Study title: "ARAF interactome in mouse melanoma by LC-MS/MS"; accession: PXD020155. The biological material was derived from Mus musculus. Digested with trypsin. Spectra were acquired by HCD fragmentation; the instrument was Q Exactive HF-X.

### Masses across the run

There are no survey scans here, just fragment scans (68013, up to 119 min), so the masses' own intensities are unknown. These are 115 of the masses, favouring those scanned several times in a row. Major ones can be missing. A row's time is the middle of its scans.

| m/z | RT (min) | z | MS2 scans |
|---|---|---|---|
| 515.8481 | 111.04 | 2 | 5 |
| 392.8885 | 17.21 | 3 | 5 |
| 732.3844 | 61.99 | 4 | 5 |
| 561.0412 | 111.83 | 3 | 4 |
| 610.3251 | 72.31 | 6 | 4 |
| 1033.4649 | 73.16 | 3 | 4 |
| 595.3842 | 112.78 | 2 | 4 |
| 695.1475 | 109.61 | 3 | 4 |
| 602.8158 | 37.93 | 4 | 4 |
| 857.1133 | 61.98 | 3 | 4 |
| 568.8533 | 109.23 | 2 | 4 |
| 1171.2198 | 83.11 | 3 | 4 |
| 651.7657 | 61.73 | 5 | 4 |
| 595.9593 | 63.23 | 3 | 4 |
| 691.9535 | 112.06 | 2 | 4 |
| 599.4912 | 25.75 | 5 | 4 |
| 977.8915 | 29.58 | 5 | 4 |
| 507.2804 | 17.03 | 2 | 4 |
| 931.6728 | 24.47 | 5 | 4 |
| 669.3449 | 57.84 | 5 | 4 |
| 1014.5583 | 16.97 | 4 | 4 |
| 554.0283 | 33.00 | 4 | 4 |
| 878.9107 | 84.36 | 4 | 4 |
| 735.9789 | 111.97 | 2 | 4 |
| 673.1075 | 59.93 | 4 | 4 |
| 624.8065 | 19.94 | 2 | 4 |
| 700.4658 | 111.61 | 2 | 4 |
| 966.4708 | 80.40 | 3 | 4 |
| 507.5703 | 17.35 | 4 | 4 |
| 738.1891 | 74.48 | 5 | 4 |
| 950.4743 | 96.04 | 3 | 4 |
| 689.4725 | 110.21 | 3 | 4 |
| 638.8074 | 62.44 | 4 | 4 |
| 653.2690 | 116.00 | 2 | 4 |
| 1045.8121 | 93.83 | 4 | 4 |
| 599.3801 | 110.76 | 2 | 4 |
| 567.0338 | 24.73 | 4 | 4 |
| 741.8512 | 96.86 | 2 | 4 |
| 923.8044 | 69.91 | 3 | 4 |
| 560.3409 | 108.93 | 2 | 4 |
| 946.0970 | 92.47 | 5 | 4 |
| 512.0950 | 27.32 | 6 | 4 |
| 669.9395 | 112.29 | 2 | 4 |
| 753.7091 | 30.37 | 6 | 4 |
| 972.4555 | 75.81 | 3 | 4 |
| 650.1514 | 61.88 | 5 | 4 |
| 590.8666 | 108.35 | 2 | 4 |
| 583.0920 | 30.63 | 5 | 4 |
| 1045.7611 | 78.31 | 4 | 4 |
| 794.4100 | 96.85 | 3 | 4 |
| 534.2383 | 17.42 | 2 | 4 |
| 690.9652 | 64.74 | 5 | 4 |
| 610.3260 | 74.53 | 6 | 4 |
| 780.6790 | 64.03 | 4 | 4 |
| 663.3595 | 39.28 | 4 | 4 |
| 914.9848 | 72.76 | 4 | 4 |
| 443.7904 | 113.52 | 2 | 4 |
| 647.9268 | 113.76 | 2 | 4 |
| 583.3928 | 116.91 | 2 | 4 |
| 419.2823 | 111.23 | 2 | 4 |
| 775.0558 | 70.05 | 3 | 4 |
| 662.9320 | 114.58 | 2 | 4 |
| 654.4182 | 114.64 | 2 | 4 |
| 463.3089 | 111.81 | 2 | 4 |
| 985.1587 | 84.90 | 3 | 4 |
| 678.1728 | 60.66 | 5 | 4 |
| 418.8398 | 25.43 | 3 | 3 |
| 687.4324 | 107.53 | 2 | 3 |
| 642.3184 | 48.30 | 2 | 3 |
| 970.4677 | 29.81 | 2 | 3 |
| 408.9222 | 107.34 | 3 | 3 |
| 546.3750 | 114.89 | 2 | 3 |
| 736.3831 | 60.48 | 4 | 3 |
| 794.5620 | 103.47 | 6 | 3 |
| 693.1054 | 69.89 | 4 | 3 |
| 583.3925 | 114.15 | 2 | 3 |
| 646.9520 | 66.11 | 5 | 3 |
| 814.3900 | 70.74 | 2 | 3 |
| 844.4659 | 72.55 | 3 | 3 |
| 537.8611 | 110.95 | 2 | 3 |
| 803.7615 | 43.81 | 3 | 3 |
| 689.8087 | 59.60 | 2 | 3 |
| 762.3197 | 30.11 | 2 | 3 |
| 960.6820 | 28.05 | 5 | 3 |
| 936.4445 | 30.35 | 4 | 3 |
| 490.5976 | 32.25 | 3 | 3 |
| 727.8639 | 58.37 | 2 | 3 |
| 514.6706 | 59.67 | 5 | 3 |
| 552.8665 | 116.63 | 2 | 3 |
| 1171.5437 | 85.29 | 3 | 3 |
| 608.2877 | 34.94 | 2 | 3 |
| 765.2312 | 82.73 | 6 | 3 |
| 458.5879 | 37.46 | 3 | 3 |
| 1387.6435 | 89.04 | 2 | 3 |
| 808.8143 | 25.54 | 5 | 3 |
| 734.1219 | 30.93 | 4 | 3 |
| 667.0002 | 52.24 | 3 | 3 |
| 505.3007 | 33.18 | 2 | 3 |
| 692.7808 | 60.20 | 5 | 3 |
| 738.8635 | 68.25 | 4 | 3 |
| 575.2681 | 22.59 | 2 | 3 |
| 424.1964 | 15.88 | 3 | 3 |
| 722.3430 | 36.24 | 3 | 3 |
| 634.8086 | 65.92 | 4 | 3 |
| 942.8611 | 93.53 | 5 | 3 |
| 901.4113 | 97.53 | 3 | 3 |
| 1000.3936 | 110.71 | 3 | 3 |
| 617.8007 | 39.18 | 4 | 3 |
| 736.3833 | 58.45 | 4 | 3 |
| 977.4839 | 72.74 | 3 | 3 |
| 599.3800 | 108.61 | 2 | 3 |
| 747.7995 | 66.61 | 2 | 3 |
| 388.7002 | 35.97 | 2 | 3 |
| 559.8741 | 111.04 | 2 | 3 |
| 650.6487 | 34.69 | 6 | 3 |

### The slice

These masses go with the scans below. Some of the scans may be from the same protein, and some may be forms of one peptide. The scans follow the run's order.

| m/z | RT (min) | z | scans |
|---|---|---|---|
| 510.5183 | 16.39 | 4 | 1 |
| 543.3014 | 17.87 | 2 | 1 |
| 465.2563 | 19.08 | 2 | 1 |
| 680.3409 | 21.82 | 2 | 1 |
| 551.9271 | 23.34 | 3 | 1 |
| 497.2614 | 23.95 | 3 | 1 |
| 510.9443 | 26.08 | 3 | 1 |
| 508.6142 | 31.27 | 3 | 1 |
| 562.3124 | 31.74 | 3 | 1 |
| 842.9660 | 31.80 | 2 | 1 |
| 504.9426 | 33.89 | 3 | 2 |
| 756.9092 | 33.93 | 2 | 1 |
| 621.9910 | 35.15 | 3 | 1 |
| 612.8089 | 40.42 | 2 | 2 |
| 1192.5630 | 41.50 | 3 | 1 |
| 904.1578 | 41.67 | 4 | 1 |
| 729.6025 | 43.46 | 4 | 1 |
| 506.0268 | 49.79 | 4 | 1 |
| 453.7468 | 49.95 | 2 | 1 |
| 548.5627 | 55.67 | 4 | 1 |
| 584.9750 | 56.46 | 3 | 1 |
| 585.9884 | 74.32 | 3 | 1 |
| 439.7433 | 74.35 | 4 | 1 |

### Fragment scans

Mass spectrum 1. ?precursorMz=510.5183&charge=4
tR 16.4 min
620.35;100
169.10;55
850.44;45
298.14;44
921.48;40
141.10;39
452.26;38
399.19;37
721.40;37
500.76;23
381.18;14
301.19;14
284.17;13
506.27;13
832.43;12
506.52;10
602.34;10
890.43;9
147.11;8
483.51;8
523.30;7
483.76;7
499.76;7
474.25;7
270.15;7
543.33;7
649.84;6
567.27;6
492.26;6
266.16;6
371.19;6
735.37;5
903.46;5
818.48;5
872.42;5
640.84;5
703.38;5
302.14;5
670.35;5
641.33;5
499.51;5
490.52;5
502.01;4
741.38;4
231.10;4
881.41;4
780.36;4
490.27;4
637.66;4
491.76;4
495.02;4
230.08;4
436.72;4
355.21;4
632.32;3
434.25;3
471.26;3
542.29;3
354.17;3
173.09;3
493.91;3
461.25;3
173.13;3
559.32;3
ID: no peptide assigned

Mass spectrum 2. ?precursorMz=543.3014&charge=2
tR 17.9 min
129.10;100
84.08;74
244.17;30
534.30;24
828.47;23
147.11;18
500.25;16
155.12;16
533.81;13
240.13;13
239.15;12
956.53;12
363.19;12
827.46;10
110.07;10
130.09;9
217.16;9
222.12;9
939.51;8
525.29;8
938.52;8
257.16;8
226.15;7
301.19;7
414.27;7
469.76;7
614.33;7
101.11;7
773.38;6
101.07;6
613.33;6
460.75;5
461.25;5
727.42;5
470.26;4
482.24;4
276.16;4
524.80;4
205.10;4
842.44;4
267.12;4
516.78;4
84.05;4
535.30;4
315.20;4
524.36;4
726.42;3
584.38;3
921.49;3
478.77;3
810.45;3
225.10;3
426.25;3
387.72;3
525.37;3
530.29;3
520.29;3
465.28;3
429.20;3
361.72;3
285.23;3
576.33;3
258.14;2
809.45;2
ID: KEKHLSSEK, probability 90%
Annotated peaks: 84.05: immonium E-18 | 84.08: immonium K-17 | 101.11: a_1 | 110.07: immonium H | 129.10: y_1-18 | 130.09: y_1-17 | 147.11: y_1 | 240.13: b_2-18 | 258.14: b_2 | 276.16: y_2 | 363.19: y_3 | 461.25: b_8-18^2 | 470.26: b_8^2 | 534.30: parent-18^2 | 810.45: b_7 | 828.47: y_7 | 921.49: b_8-18 | 939.51: b_8
Likely co-fragmented peptide: KQTLLHSEK/2 at m/z 542.31, with 257.16: b_2 | 500.25: y_4 | 584.38: b_5 | 613.33: y_5 | 726.42: y_6 | 827.46: y_7

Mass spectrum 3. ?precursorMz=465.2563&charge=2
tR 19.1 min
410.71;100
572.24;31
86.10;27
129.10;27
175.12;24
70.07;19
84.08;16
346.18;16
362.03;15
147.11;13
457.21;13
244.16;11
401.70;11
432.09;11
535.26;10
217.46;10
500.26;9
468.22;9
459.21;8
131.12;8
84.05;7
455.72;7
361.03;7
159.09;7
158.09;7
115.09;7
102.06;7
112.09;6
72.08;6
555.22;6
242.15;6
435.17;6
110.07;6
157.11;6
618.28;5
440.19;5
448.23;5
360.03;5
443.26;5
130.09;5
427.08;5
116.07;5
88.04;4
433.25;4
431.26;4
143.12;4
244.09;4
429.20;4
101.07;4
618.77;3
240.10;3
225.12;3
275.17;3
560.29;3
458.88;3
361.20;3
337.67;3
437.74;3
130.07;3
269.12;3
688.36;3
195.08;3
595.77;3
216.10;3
ID: LQQEGVQK, probability 70%
Annotated peaks: 72.08: immonium V | 84.05: immonium E-18 | 84.08: immonium K-17 | 86.10: immonium L/I | 101.07: immonium Q | 102.06: immonium E | 129.10: y_1-18 | 130.09: y_1-17 | 147.11: y_1 | 225.12: b_2-17 | 242.15: b_2 | 275.17: y_2 | 431.26: y_4 | 560.29: y_5 | 688.36: y_6
Likely co-fragmented peptide: RGGADDERSSWR/3 at m/z 464.55, with 175.12: y_1 | 361.20: y_2 | 448.23: y_3 | 457.21: b_5 | 535.26: y_4 | 572.24: b_6

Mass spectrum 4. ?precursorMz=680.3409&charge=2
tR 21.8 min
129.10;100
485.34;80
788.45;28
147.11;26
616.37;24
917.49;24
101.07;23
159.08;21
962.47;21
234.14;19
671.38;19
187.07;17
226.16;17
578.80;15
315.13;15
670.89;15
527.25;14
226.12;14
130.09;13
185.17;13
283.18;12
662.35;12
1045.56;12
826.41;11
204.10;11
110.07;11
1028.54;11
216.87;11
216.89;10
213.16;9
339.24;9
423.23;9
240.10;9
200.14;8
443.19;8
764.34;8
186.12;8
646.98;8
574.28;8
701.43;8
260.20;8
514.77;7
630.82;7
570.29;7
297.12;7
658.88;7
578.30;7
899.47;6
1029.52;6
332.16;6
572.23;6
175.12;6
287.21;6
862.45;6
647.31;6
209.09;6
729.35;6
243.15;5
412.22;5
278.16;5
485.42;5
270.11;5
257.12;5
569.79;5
ID: DAQQESTDPKIK, probability 99%
Annotated peaks: 101.07: immonium Q | 129.10: y_1-18 | 130.09: y_1-17 | 147.11: y_1 | 159.08: a_2 | 187.07: b_2 | 260.20: y_2 | 297.12: b_3-18 | 315.13: b_3 | 339.24: internal PKI | 443.19: b_4 | 485.34: y_4 | 514.77: y_9-17^2 | 572.23: b_5 | 578.30: y_10-18^2 | 578.80: y_10-17^2 | 701.43: y_6 | 788.45: y_7 | 917.49: y_8 | 1028.54: y_9-17 | 1045.56: y_9

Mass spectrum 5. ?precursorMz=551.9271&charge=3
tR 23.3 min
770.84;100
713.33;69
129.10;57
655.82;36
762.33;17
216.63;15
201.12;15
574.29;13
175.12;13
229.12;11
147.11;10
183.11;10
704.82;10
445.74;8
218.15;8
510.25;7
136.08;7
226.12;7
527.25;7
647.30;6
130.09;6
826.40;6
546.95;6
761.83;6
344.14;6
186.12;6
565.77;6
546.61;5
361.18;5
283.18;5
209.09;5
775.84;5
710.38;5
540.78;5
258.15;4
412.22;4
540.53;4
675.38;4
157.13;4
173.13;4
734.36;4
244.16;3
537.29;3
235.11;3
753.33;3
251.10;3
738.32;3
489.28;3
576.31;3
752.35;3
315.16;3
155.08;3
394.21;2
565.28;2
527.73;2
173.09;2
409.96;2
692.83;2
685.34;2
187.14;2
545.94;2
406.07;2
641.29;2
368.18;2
ID: LDDYQERMNKGER, probability 99%
Annotated peaks: 136.08: immonium Y | 175.12: y_1 | 186.12: internal KG | 201.12: a_2 | 229.12: b_2 | 315.16: internal KGE | 344.14: b_3 | 361.18: y_3 | 445.74: y_7^2 | 489.28: y_4 | 510.25: y_8^2 | 565.28: y_9-18^2 | 565.77: y_9-17^2 | 574.29: y_9^2 | 647.30: b_10^2 | 655.82: y_10^2 | 704.82: y_11-17^2 | 713.33: y_11^2 | 734.36: y_6 | 761.83: y_12-18^2 | 762.33: y_12-17^2 | 770.84: y_12^2

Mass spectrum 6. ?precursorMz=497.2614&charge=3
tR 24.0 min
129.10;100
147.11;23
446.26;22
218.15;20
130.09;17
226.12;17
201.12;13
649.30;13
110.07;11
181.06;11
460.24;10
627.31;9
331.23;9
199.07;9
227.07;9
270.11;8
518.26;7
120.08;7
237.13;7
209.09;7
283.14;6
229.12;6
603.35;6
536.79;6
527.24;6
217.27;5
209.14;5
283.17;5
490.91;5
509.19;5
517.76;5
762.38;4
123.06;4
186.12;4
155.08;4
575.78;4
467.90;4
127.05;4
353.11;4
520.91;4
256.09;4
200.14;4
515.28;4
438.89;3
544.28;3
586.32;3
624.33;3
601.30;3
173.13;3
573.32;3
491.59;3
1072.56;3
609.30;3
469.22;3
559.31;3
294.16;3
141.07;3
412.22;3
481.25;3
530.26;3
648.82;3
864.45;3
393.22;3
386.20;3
ID: DKEVESTKLPSEK, probability 90%
Annotated peaks: 129.10: y_1-18 | 130.09: y_1-17 | 147.11: y_1 | 226.12: b_2-18 | 393.22: y_7-17^2 | 460.24: y_4 | 491.59: parent-17^3 | 559.31: y_10^2 | 573.32: y_5

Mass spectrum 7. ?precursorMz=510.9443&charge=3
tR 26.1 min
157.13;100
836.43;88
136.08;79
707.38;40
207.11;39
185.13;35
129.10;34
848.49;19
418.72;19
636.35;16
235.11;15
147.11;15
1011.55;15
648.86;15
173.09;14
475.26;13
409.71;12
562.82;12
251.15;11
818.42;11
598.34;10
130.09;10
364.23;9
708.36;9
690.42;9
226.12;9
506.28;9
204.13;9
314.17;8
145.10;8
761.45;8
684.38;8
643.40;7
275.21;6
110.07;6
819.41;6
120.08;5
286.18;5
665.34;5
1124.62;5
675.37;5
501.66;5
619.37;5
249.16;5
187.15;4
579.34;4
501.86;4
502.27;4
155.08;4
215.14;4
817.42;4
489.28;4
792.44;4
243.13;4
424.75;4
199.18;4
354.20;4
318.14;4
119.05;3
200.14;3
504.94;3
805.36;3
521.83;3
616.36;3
ID: YATALYSAASKEKK, probability 99%
Annotated peaks: 129.10: y_1-18 | 130.09: y_1-17 | 136.08: immonium Y | 147.11: y_1 | 207.11: a_2 | 235.11: b_2 | 275.21: y_2 | 286.18: internal TAL | 318.14: b_3-18 | 424.75: y_8^2 | 502.27: b_5-18 | 504.94: parent-18^3 | 506.28: y_9^2 | 562.82: y_10^2 | 598.34: y_11^2 | 619.37: y_5 | 648.86: y_12^2 | 675.37: y_13-18^2 | 684.38: y_13^2 | 690.42: y_6 | 761.45: y_7 | 848.49: y_8 | 1011.55: y_9 | 1124.62: y_10

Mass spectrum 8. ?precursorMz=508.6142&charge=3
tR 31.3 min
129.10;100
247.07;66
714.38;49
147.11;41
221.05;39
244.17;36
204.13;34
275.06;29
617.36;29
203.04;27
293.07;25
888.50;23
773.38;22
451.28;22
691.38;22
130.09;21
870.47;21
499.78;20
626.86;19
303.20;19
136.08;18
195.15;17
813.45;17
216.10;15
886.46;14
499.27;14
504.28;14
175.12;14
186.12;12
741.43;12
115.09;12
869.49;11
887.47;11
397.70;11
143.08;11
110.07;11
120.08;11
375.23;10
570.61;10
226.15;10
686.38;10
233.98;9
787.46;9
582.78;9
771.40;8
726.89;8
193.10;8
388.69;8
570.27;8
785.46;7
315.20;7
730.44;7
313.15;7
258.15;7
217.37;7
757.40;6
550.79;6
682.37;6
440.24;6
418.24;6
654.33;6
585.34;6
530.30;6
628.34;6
ID: AAEHRQTILESIR, probability 99%
Annotated peaks: 110.07: immonium H | 115.09: a_2 | 143.08: b_2 | 175.12: y_1 | 375.23: y_3 | 388.69: b_7-18^2 | 397.70: b_7^2 | 504.28: y_4 | 617.36: y_5 | 626.86: y_10^2 | 682.37: y_11-18^2 | 691.38: y_11^2 | 726.89: y_12^2 | 730.44: y_6
Likely co-fragmented peptide: KLNESQAPK/2 at m/z 507.78, with 147.11: y_1 | 244.17: y_2 | 315.20: y_3 | 530.30: y_5 | 771.40: b_7 | 773.38: y_7 | 886.46: y_8

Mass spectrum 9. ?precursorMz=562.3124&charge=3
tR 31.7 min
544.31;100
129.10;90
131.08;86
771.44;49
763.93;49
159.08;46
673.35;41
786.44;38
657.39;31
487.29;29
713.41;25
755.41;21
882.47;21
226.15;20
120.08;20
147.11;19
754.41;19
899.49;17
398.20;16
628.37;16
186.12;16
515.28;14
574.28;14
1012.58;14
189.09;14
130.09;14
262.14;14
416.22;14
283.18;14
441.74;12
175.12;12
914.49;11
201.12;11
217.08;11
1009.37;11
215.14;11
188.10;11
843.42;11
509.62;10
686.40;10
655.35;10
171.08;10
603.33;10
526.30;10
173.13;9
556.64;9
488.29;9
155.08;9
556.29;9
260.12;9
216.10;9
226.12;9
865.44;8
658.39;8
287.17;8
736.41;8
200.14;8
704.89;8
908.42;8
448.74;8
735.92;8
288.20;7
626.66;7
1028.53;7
ID: SATGKEVLQNLGPKDK, probability 99%
Annotated peaks: 129.10: y_1-18 | 130.09: y_1-17 | 131.08: a_2 | 147.11: y_1 | 155.08: internal GP | 159.08: b_2 | 186.12: internal GK | 226.15: internal PK | 260.12: b_3 | 262.14: y_2 | 283.18: internal GPK | 287.17: internal TGK | 398.20: internal GPKD | 416.22: internal TGKE | 441.74: y_8-17^2 | 448.74: b_9-18^2 | 487.29: y_4 | 509.62: y_14^3 | 526.30: y_5-18 | 544.31: y_5 | 556.64: parent-17^3 | 574.28: b_6 | 655.35: b_7-18 | 657.39: y_6 | 673.35: b_7 | 704.89: y_13-17^2 | 713.41: y_13^2 | 754.41: y_7-17 | 755.41: y_14-17^2 | 763.93: y_14^2 | 771.44: y_7 | 786.44: b_8 | 882.47: y_8-17 | 899.49: y_8 | 914.49: b_9 | 1012.58: y_9 | 1028.53: b_10

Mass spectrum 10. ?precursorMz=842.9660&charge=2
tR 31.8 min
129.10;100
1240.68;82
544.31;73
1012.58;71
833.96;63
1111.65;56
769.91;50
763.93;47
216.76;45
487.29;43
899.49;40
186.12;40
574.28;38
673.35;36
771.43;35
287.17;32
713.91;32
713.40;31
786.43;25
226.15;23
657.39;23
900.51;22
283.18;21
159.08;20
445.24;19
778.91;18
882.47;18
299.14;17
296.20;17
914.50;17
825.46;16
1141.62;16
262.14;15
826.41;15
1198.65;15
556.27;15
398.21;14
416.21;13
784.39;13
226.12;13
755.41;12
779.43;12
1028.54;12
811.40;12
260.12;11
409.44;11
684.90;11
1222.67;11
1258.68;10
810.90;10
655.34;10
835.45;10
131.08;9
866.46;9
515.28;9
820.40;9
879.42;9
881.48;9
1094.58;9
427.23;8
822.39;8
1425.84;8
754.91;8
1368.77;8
The same neutral mass as scan 9, in a different charge state and at about the same time. The peaks in common include scan 9's y_4, y_5, y_6, y_7, y_8, y_9, y_13^2 and y_14^2.
ID: SATGKEVLQNLGPKDK, probability 99%
Annotated peaks: 129.10: y_1-18 | 131.08: a_2 | 159.08: b_2 | 186.12: internal GK | 226.15: internal PK | 260.12: b_3 | 262.14: y_2 | 283.18: internal GPK | 287.17: internal TGK | 299.14: b_4-18 | 398.21: internal GPKD | 416.21: internal TGKE | 427.23: b_5-18 | 445.24: b_5 | 487.29: y_4 | 544.31: y_5 | 556.27: b_6-18 | 574.28: b_6 | 655.34: b_7-18 | 657.39: y_6 | 673.35: b_7 | 684.90: y_12^2 | 713.40: y_13^2 | 713.91: y_13^2+i | 755.41: y_14-17^2 | 763.93: y_14^2 | 769.91: b_15^2 | 771.43: y_7 | 786.43: b_8 | 833.96: parent-18^2 | 881.48: y_8-18 | 882.47: y_8-17 | 899.49: y_8 | 914.50: b_9 | 1012.58: y_9 | 1028.54: b_10 | 1111.65: y_10 | 1141.62: b_11 | 1198.65: b_12 | 1222.67: y_11-18 | 1240.68: y_11 | 1368.77: y_12

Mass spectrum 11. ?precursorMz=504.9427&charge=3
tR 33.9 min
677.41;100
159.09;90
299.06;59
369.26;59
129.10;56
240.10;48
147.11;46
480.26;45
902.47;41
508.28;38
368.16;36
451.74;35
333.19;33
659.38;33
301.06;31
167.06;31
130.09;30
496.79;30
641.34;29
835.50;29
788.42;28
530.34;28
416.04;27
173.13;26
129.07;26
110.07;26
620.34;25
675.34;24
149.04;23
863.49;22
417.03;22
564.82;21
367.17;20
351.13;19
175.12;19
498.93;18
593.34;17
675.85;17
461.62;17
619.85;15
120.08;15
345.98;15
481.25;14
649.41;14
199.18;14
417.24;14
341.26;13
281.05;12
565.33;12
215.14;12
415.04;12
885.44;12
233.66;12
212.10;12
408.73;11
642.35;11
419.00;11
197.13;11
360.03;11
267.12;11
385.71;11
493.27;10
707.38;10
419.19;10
ID: QQQLLNEENLRK, probability 99%
Annotated peaks: 129.10: y_1-18 | 130.09: y_1-17 | 147.11: y_1 | 240.10: b_2-17 | 367.17: b_3-18 | 368.16: b_3-17 | 385.71: y_6-18^2 | 451.74: y_7^2 | 480.26: b_4-18 | 498.93: parent-18^3 | 508.28: y_8^2 | 530.34: y_4 | 564.82: y_9^2 | 593.34: b_5-18 | 619.85: y_10-18^2 | 620.34: y_10-17^2 | 642.35: y_5-17 | 659.38: y_5 | 707.38: b_6-18 | 788.42: y_6 | 885.44: y_7-17 | 902.47: y_7
Likely co-fragmented peptide: RVLPPNWK/2 at m/z 505.30, with 333.19: y_2 | 369.26: b_3 | 641.34: y_5 | 677.41: b_6 | 863.49: b_7

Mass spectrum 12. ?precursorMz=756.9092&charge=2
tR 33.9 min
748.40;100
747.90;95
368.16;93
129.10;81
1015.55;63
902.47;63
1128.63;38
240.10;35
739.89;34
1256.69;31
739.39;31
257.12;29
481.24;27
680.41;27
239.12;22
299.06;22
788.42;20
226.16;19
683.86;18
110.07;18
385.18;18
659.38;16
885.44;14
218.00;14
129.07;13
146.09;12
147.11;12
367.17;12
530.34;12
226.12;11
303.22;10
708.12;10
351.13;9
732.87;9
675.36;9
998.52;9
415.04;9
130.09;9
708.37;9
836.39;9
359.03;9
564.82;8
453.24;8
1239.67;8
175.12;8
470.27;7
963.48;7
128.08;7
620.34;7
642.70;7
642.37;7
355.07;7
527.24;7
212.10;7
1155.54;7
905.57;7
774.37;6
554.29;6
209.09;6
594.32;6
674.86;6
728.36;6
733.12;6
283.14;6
The same neutral mass as scan 11, in a different charge state and at about the same time. Recurring here: scan 11's y_1, y_4, y_5, y_6, y_7 and y_9^2.
ID: QQQLLNEENLRK, probability 99%
Annotated peaks: 129.10: y_1-18 | 130.09: y_1-17 | 147.11: y_1 | 239.12: b_2-18 | 240.10: b_2-17 | 257.12: b_2 | 303.22: y_2 | 367.17: b_3-18 | 368.16: b_3-17 | 385.18: b_3 | 481.24: b_4-17 | 530.34: y_4 | 564.82: y_9^2 | 594.32: b_5-17 | 620.34: y_10-17^2 | 659.38: y_5 | 674.86: b_11-18^2 | 675.36: b_11-18^2+i | 683.86: b_11^2 | 708.37: b_6-17 | 747.90: parent-18^2 | 748.40: parent-17^2 | 788.42: y_6 | 885.44: y_7-17 | 902.47: y_7 | 998.52: y_8-17 | 1015.55: y_8 | 1128.63: y_9 | 1239.67: y_10-17 | 1256.69: y_10

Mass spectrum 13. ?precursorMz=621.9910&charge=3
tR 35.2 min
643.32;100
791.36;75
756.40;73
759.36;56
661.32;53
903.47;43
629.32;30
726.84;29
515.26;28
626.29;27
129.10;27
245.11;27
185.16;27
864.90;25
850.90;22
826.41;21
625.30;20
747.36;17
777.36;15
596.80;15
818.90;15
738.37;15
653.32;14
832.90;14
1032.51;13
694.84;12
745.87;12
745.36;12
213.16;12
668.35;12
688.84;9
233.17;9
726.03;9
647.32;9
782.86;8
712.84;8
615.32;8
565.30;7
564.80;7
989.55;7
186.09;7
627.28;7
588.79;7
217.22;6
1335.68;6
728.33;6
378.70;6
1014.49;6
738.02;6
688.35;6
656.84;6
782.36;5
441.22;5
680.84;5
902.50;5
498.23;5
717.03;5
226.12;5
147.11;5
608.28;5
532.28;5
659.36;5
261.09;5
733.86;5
ID: LVANMSGTTSSSSLQRPK, probability 90%
Annotated peaks: 129.10: y_1-18 | 147.11: y_1 | 185.16: a_2 | 213.16: b_2 | 668.35: y_13^2 | 733.86: y_14^2 | 782.36: y_15-17^2 | 782.86: y_15-17^2+i | 826.41: y_16^2 | 902.50: y_8 | 989.55: y_9 | 1335.68: y_13

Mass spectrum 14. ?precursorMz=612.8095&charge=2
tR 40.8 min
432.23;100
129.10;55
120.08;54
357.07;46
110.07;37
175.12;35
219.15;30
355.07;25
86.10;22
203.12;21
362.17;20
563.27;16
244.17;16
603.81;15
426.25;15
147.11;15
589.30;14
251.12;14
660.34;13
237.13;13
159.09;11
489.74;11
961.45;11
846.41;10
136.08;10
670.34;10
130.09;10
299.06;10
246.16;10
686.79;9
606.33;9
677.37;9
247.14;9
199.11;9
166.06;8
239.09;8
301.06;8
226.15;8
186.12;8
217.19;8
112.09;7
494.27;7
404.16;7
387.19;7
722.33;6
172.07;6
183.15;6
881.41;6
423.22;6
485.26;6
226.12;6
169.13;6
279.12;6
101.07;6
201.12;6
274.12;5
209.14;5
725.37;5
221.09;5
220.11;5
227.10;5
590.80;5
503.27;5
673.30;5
ID: VFDWASTSRR, probability 99%
Annotated peaks: 112.09: immonium R-17 | 120.08: immonium F | 159.09: immonium W | 175.12: y_1 | 219.15: a_2 | 247.14: b_2 | 362.17: b_3 | 423.22: y_7-18^2 | 432.23: y_7^2 | 489.74: y_8^2 | 563.27: y_9^2 | 589.30: y_5-17 | 603.81: parent-18^2 | 606.33: y_5 | 660.34: y_6-17 | 677.37: y_6 | 846.41: y_7-17 | 961.45: y_8-17

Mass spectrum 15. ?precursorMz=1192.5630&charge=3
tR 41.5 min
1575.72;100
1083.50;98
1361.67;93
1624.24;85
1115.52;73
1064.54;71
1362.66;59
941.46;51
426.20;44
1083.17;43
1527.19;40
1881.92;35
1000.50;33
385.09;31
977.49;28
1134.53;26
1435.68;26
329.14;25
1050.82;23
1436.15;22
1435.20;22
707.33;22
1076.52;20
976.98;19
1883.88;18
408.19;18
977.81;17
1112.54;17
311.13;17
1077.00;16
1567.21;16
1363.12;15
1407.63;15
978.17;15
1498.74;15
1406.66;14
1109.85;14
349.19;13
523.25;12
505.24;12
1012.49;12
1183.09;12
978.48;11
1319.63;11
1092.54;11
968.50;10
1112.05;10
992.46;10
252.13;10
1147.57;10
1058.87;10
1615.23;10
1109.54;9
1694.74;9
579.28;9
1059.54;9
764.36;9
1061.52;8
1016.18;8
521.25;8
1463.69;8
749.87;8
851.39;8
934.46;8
ID: SSGPPPPSGSSGSEAAAGAAAPASQHPATGTGAVQTEAMK, probability 99%
Annotated peaks: 252.13: internal GPP | 311.13: b_4-18 | 329.14: b_4 | 349.19: y_3 | 408.19: b_5-18 | 426.20: b_5 | 505.24: b_6-18 | 521.25: internal PASQH | 523.25: b_6 | 579.28: y_5 | 707.33: b_8 | 749.87: y_15^2 | 764.36: b_9 | 851.39: b_10 | 934.46: y_9 | 941.46: y_19^2 | 976.98: y_20^2 | 1012.49: y_21^2 | 1076.52: y_23^2 | 1092.54: y_11 | 1112.05: y_24^2 | 1112.54: y_24^2+i | 1147.57: y_25^2 | 1183.09: y_26^2 | 1319.63: y_29^2 | 1361.67: y_14 | 1363.12: y_30^2 | 1406.66: y_31^2 | 1498.74: y_15 | 1527.19: y_34^2 | 1567.21: y_35-17^2 | 1575.72: y_35^2 | 1615.23: y_36-18^2 | 1624.24: y_36^2 | 1694.74: b_21 | 1881.92: y_19

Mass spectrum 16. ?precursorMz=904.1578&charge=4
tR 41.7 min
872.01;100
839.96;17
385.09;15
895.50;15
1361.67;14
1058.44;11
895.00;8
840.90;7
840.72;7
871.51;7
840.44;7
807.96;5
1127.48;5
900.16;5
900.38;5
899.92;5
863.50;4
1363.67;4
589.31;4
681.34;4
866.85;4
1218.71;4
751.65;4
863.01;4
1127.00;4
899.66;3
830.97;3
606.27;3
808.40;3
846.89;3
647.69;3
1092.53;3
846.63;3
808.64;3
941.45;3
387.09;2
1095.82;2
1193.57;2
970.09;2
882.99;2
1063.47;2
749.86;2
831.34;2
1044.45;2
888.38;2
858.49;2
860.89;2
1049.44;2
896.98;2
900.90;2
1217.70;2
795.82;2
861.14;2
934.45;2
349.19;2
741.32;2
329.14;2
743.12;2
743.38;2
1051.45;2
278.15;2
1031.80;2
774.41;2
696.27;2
ID: SSGPPPPSGSSGSEAAAGAAAPASQHPATGTGAVQTEAMK and a calcium ion in place of two protons (+37.947 Da), position not fixed by the fragments, probability 40%
Annotated peaks: 278.15: y_2 | 329.14: b_4 | 349.19: y_3 | 681.34: y_14^2 | 749.86: y_15^2 | 899.66: parent-18^4 | 934.45: y_9 | 941.45: y_19^2 | 1063.47: y_35^3 | 1092.53: y_11 | 1095.82: y_36^3 | 1127.00: b_26^2 | 1193.57: y_12 | 1361.67: y_14

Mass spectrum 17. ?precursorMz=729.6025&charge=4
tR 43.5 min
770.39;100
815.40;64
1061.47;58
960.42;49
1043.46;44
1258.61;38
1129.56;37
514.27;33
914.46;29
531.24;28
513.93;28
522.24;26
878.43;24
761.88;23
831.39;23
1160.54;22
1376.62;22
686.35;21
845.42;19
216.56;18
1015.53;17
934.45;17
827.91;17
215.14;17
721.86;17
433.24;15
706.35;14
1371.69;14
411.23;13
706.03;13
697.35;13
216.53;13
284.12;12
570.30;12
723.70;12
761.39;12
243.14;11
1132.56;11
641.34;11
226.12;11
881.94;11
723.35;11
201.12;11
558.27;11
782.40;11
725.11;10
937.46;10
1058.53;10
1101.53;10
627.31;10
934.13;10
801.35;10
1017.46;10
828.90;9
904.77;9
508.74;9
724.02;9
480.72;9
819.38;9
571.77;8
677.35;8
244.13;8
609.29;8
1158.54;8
ID: LEDRTSEETVTDPALENTVSSAHSAQK, probability 99%
Annotated peaks: 201.12: internal TV | 215.14: a_2 | 243.14: b_2 | 284.12: internal DPA | 411.23: internal PALE | 433.24: y_4 | 480.72: b_8^2 | 513.93: y_15^3 | 514.27: b_4 | 522.24: b_9-18^2 | 531.24: b_9^2 | 570.30: y_5 | 571.77: b_10-18^2 | 641.34: y_6 | 677.35: y_13-18^2 | 686.35: y_13^2 | 721.86: y_14^2 | 725.11: parent-18^4 | 761.39: y_15-18^2 | 761.88: y_15-17^2 | 770.39: y_15^2 | 815.40: y_8 | 819.38: y_16-17^2 | 827.91: y_16^2 | 831.39: b_7 | 878.43: y_17^2 | 914.46: y_9 | 960.42: b_8 | 1015.53: y_10 | 1043.46: b_9-18 | 1061.47: b_9 | 1129.56: y_11 | 1160.54: b_10 | 1258.61: y_12 | 1371.69: y_13 | 1376.62: b_12

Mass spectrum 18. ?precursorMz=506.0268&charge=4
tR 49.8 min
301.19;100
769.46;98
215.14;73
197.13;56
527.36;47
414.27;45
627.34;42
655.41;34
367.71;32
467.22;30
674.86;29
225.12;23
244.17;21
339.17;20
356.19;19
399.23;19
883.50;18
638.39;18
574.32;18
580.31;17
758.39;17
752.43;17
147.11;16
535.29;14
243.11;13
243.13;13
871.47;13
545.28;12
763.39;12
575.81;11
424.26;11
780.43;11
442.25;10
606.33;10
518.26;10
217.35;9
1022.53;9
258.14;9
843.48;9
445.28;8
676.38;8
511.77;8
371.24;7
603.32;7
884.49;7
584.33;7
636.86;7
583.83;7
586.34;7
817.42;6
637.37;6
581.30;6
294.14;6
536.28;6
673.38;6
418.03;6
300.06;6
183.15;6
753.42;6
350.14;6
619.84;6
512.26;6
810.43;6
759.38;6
ID: REIIDMIKPDHVEGIQK, probability 99%
Annotated peaks: 147.11: y_1 | 258.14: y_2-17 | 371.24: a_3 | 399.23: b_3 | 445.28: y_4 | 511.77: y_9^2 | 545.28: b_14^3 | 574.32: y_5 | 575.81: y_10^2 | 606.33: b_10^2 | 627.34: b_5 | 673.38: y_6 | 674.86: b_11^2 | 758.39: b_6 | 817.42: b_14^2 | 843.48: a_7 | 871.47: b_7 | 1022.53: y_9

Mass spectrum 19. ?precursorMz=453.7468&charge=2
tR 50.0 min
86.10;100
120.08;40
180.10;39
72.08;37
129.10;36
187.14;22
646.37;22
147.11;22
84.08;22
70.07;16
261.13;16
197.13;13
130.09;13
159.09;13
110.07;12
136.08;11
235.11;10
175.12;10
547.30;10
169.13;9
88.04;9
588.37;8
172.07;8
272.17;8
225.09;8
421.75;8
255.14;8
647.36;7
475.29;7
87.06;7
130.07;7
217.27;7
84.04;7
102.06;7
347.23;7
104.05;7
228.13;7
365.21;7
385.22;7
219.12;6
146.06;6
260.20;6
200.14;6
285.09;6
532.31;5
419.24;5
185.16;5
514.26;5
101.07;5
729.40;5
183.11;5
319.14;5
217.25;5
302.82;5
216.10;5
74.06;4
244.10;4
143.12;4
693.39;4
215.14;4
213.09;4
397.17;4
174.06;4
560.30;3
ID: IM[Oxidation]VQFPR, probability 99%
Annotated peaks: 70.07: immonium P | 72.08: immonium V | 84.04: immonium Q-17 | 86.10: immonium L/I | 101.07: immonium Q | 104.05: immonium M | 120.08: immonium F | 175.12: y_1 | 197.13: b_2-64 | 255.14: y_2-17 | 261.13: b_2 | 272.17: y_2 | 419.24: y_3 | 421.75: parent-64^2 | 547.30: y_4 | 646.37: y_5
Likely co-fragmented peptide: NGFIQSLK/2 at m/z 453.76, with 147.11: y_1 | 172.07: b_2 | 260.20: y_2 | 319.14: b_3 | 347.23: y_3 | 475.29: y_4 | 588.37: y_5

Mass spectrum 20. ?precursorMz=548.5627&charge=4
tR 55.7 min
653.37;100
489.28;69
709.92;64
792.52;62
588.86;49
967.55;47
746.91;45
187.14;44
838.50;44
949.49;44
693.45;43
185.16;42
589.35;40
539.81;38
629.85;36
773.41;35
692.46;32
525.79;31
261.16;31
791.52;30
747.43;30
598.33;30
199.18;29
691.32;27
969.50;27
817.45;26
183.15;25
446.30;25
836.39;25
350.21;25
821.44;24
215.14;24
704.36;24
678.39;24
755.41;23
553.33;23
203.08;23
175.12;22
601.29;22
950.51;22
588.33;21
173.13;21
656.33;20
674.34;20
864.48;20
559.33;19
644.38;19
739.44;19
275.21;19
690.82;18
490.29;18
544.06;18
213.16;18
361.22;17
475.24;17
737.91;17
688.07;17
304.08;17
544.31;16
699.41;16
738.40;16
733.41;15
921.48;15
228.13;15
ID: ETSRISVLEALRHPIQVSR, probability 99%
Annotated peaks: 175.12: y_1 | 350.21: y_6^2 | 361.22: y_3 | 489.28: y_4 | 544.06: parent-18^4 | 544.31: parent-17^4 | 553.33: y_9^2 | 588.86: y_10^2 | 644.38: y_11-18^2 | 653.37: y_11^2 | 656.33: b_6-18 | 674.34: b_6 | 678.39: b_12^2 | 688.07: y_18^3 | 699.41: y_6 | 709.92: y_12^2 | 737.91: b_13-18^2 | 738.40: b_13-17^2 | 746.91: b_13^2 | 755.41: b_7-18 | 773.41: b_7

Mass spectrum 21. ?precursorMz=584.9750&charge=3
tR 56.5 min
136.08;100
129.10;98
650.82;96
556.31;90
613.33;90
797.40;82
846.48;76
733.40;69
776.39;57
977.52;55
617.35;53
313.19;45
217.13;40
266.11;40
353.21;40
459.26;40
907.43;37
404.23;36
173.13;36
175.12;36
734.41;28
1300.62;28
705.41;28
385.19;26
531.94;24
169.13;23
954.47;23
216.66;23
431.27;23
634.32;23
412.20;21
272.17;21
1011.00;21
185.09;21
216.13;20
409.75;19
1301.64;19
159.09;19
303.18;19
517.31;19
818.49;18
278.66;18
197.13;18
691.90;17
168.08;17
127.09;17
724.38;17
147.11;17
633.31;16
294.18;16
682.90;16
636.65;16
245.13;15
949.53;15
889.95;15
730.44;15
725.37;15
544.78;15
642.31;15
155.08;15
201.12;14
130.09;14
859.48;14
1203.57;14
ID: SLYRNVLMYGPPGTGK, probability 99%
Annotated peaks: 129.10: y_1-18 | 130.09: y_1-17 | 136.08: immonium Y | 147.11: y_1 | 173.13: a_2 | 201.12: b_2 | 278.66: y_6^2 | 459.26: y_5 | 556.31: y_6 | 613.33: y_7 | 634.32: b_5 | 705.41: a_6 | 733.40: b_6 | 776.39: y_8 | 818.49: a_7 | 846.48: b_7 | 907.43: y_9 | 949.53: a_8 | 977.52: b_8

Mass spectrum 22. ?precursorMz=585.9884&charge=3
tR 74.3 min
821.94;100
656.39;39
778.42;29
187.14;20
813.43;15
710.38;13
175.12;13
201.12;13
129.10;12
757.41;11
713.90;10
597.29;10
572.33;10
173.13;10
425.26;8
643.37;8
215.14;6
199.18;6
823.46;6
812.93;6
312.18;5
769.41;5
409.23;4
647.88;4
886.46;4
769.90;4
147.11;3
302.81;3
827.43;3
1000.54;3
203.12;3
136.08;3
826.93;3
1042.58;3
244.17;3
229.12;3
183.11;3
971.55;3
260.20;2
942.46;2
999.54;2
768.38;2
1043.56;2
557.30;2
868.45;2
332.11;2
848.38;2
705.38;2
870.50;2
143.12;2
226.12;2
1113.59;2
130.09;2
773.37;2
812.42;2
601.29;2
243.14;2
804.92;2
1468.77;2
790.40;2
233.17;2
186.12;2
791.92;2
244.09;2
ID: ISEDLRATLNAFLHR, probability 99%
Annotated peaks: 173.13: a_2 | 175.12: y_1 | 183.11: b_2-18 | 201.12: b_2 | 229.12: internal DL | 312.18: y_2 | 332.11: internal SED | 425.26: y_3 | 557.30: b_10^2 | 572.33: y_4 | 643.37: y_5 | 647.88: y_11-17^2 | 656.39: y_11^2 | 713.90: y_12^2 | 757.41: y_6 | 769.41: y_13-18^2 | 769.90: y_13-17^2 | 778.42: y_13^2 | 812.93: y_14-18^2 | 813.43: y_14-17^2 | 821.94: y_14^2 | 868.45: b_8-18 | 870.50: y_7 | 886.46: b_8 | 971.55: y_8 | 999.54: b_9 | 1042.58: y_9 | 1113.59: b_10
Likely co-fragmented peptide: TIIDKSSEMGIENVILGMPHR/4 at m/z 585.81, with 215.14: b_2 | 409.23: y_3 | 597.29: y_5 | 710.38: y_6 | 823.46: y_7

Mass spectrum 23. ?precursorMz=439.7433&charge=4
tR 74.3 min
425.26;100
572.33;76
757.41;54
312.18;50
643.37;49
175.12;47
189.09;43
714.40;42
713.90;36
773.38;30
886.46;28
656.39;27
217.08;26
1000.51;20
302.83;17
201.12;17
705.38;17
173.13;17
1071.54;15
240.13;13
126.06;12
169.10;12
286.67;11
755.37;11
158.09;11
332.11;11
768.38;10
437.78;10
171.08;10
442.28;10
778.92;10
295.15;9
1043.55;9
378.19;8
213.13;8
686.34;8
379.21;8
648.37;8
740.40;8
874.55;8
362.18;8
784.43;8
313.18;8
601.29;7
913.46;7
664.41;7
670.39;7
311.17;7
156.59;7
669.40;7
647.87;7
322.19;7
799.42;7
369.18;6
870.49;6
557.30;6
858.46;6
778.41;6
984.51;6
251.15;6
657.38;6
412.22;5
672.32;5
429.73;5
The same neutral mass as scan 22, at another charge and at about the same time. Shared peaks include that scan's y_3, y_4, y_5, y_6, y_7, y_11^2, y_12^2 and y_13^2.
ID: ISEDLRATLNAFLHR, probability 99%
Annotated peaks: 156.59: y_2^2 | 158.09: y_1-17 | 173.13: a_2 | 175.12: y_1 | 189.09: internal SE-28 | 201.12: b_2 | 213.13: y_3^2 | 217.08: internal SE | 251.15: internal LH | 286.67: y_4^2 | 295.15: y_2-17 | 312.18: y_2 | 322.19: y_5^2 | 332.11: internal SED | 379.21: y_6^2 | 425.26: y_3 | 442.28: internal LRAT | 557.30: b_10^2 | 572.33: y_4 | 643.37: y_5 | 647.87: y_11-17^2 | 648.37: y_11-17^2+i | 656.39: y_11^2 | 705.38: y_12-17^2 | 713.90: y_12^2 | 714.40: y_12^2+i | 757.41: y_6 | 778.41: y_13^2 | 778.92: y_13^2+i | 870.49: y_7 | 886.46: b_8

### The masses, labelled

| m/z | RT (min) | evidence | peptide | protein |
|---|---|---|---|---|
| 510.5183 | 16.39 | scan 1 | not assigned | - |
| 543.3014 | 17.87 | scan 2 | KEKHLSSEK | Bod1l |
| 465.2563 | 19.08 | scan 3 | LQQEGVQK (uncertain) | Ktn1, if the peptide is right |
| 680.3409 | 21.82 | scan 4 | DAQQESTDPKIK | Bod1l |
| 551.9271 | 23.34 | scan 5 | LDDYQERMNKGER | Caprin1 |
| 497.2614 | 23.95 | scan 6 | DKEVESTKLPSEK | Bod1l |
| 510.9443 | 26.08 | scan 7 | YATALYSAASKEKK | Atp5po |
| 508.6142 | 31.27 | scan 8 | AAEHRQTILESIR | Atad3a |
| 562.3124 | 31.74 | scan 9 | SATGKEVLQNLGPKDK | Dpysl3 |
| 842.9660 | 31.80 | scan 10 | SATGKEVLQNLGPKDK | Dpysl3 |
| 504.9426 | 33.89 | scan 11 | QQQLLNEENLRK | Atad3a |
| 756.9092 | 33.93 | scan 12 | QQQLLNEENLRK | Atad3a |
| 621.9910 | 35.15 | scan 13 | LVANMSGTTSSSSLQRPK | Bod1l |
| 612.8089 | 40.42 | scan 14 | VFDWASTSRR | Atad3a |
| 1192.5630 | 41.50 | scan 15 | SSGPPPPSGSSGSEAAAGAAAPASQHPATGTGAVQTEAMK | Caprin1 |
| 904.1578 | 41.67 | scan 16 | SSGPPPPSGSSGSEAAAGAAAPASQHPATGTGAVQTEAMK + a calcium ion in place of two protons (+37.947 Da) (site open) (only a guess) | Caprin1, if the peptide is right |
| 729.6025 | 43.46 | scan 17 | LEDRTSEETVTDPALENTVSSAHSAQK | Bod1l |
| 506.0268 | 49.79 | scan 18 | REIIDMIKPDHVEGIQK | Ktn1 |
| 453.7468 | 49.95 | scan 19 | IM[Oxidation]VQFPR | Med17 |
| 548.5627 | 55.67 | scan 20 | ETSRISVLEALRHPIQVSR | Atad3a |
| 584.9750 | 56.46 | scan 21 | SLYRNVLMYGPPGTGK | Atad3a |
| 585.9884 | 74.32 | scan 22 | ISEDLRATLNAFLHR | Atad3a |
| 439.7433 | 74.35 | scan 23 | ISEDLRATLNAFLHR | Atad3a |

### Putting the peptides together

- Scans 2, 4, 6, 13 and 17: 5 peptides of Biorientation of chromosomes in cell division protein 1-like 1 (Bod1l, E9Q6J5). These scans cover residues 304-315, 364-376, 821-829, 954-980 and 1082-1099 of its 3032 residues.
- Scans 5 and 15: 2 peptides of Caprin-1 (Caprin1, Q60865). These scans cover residues 14-53 and 73-85 of its 707 residues. Scan 16 may belong here too.
- Scans 8, 11, 12, 14, 20, 21, 22 and 23: 6 peptides of ATPase family AAA domain-containing protein 3A (Atad3a, Q925I1). These scans cover residues 146-157, 214-226, 286-304, 342-357, 394-403 and 424-438 of its 591 residues.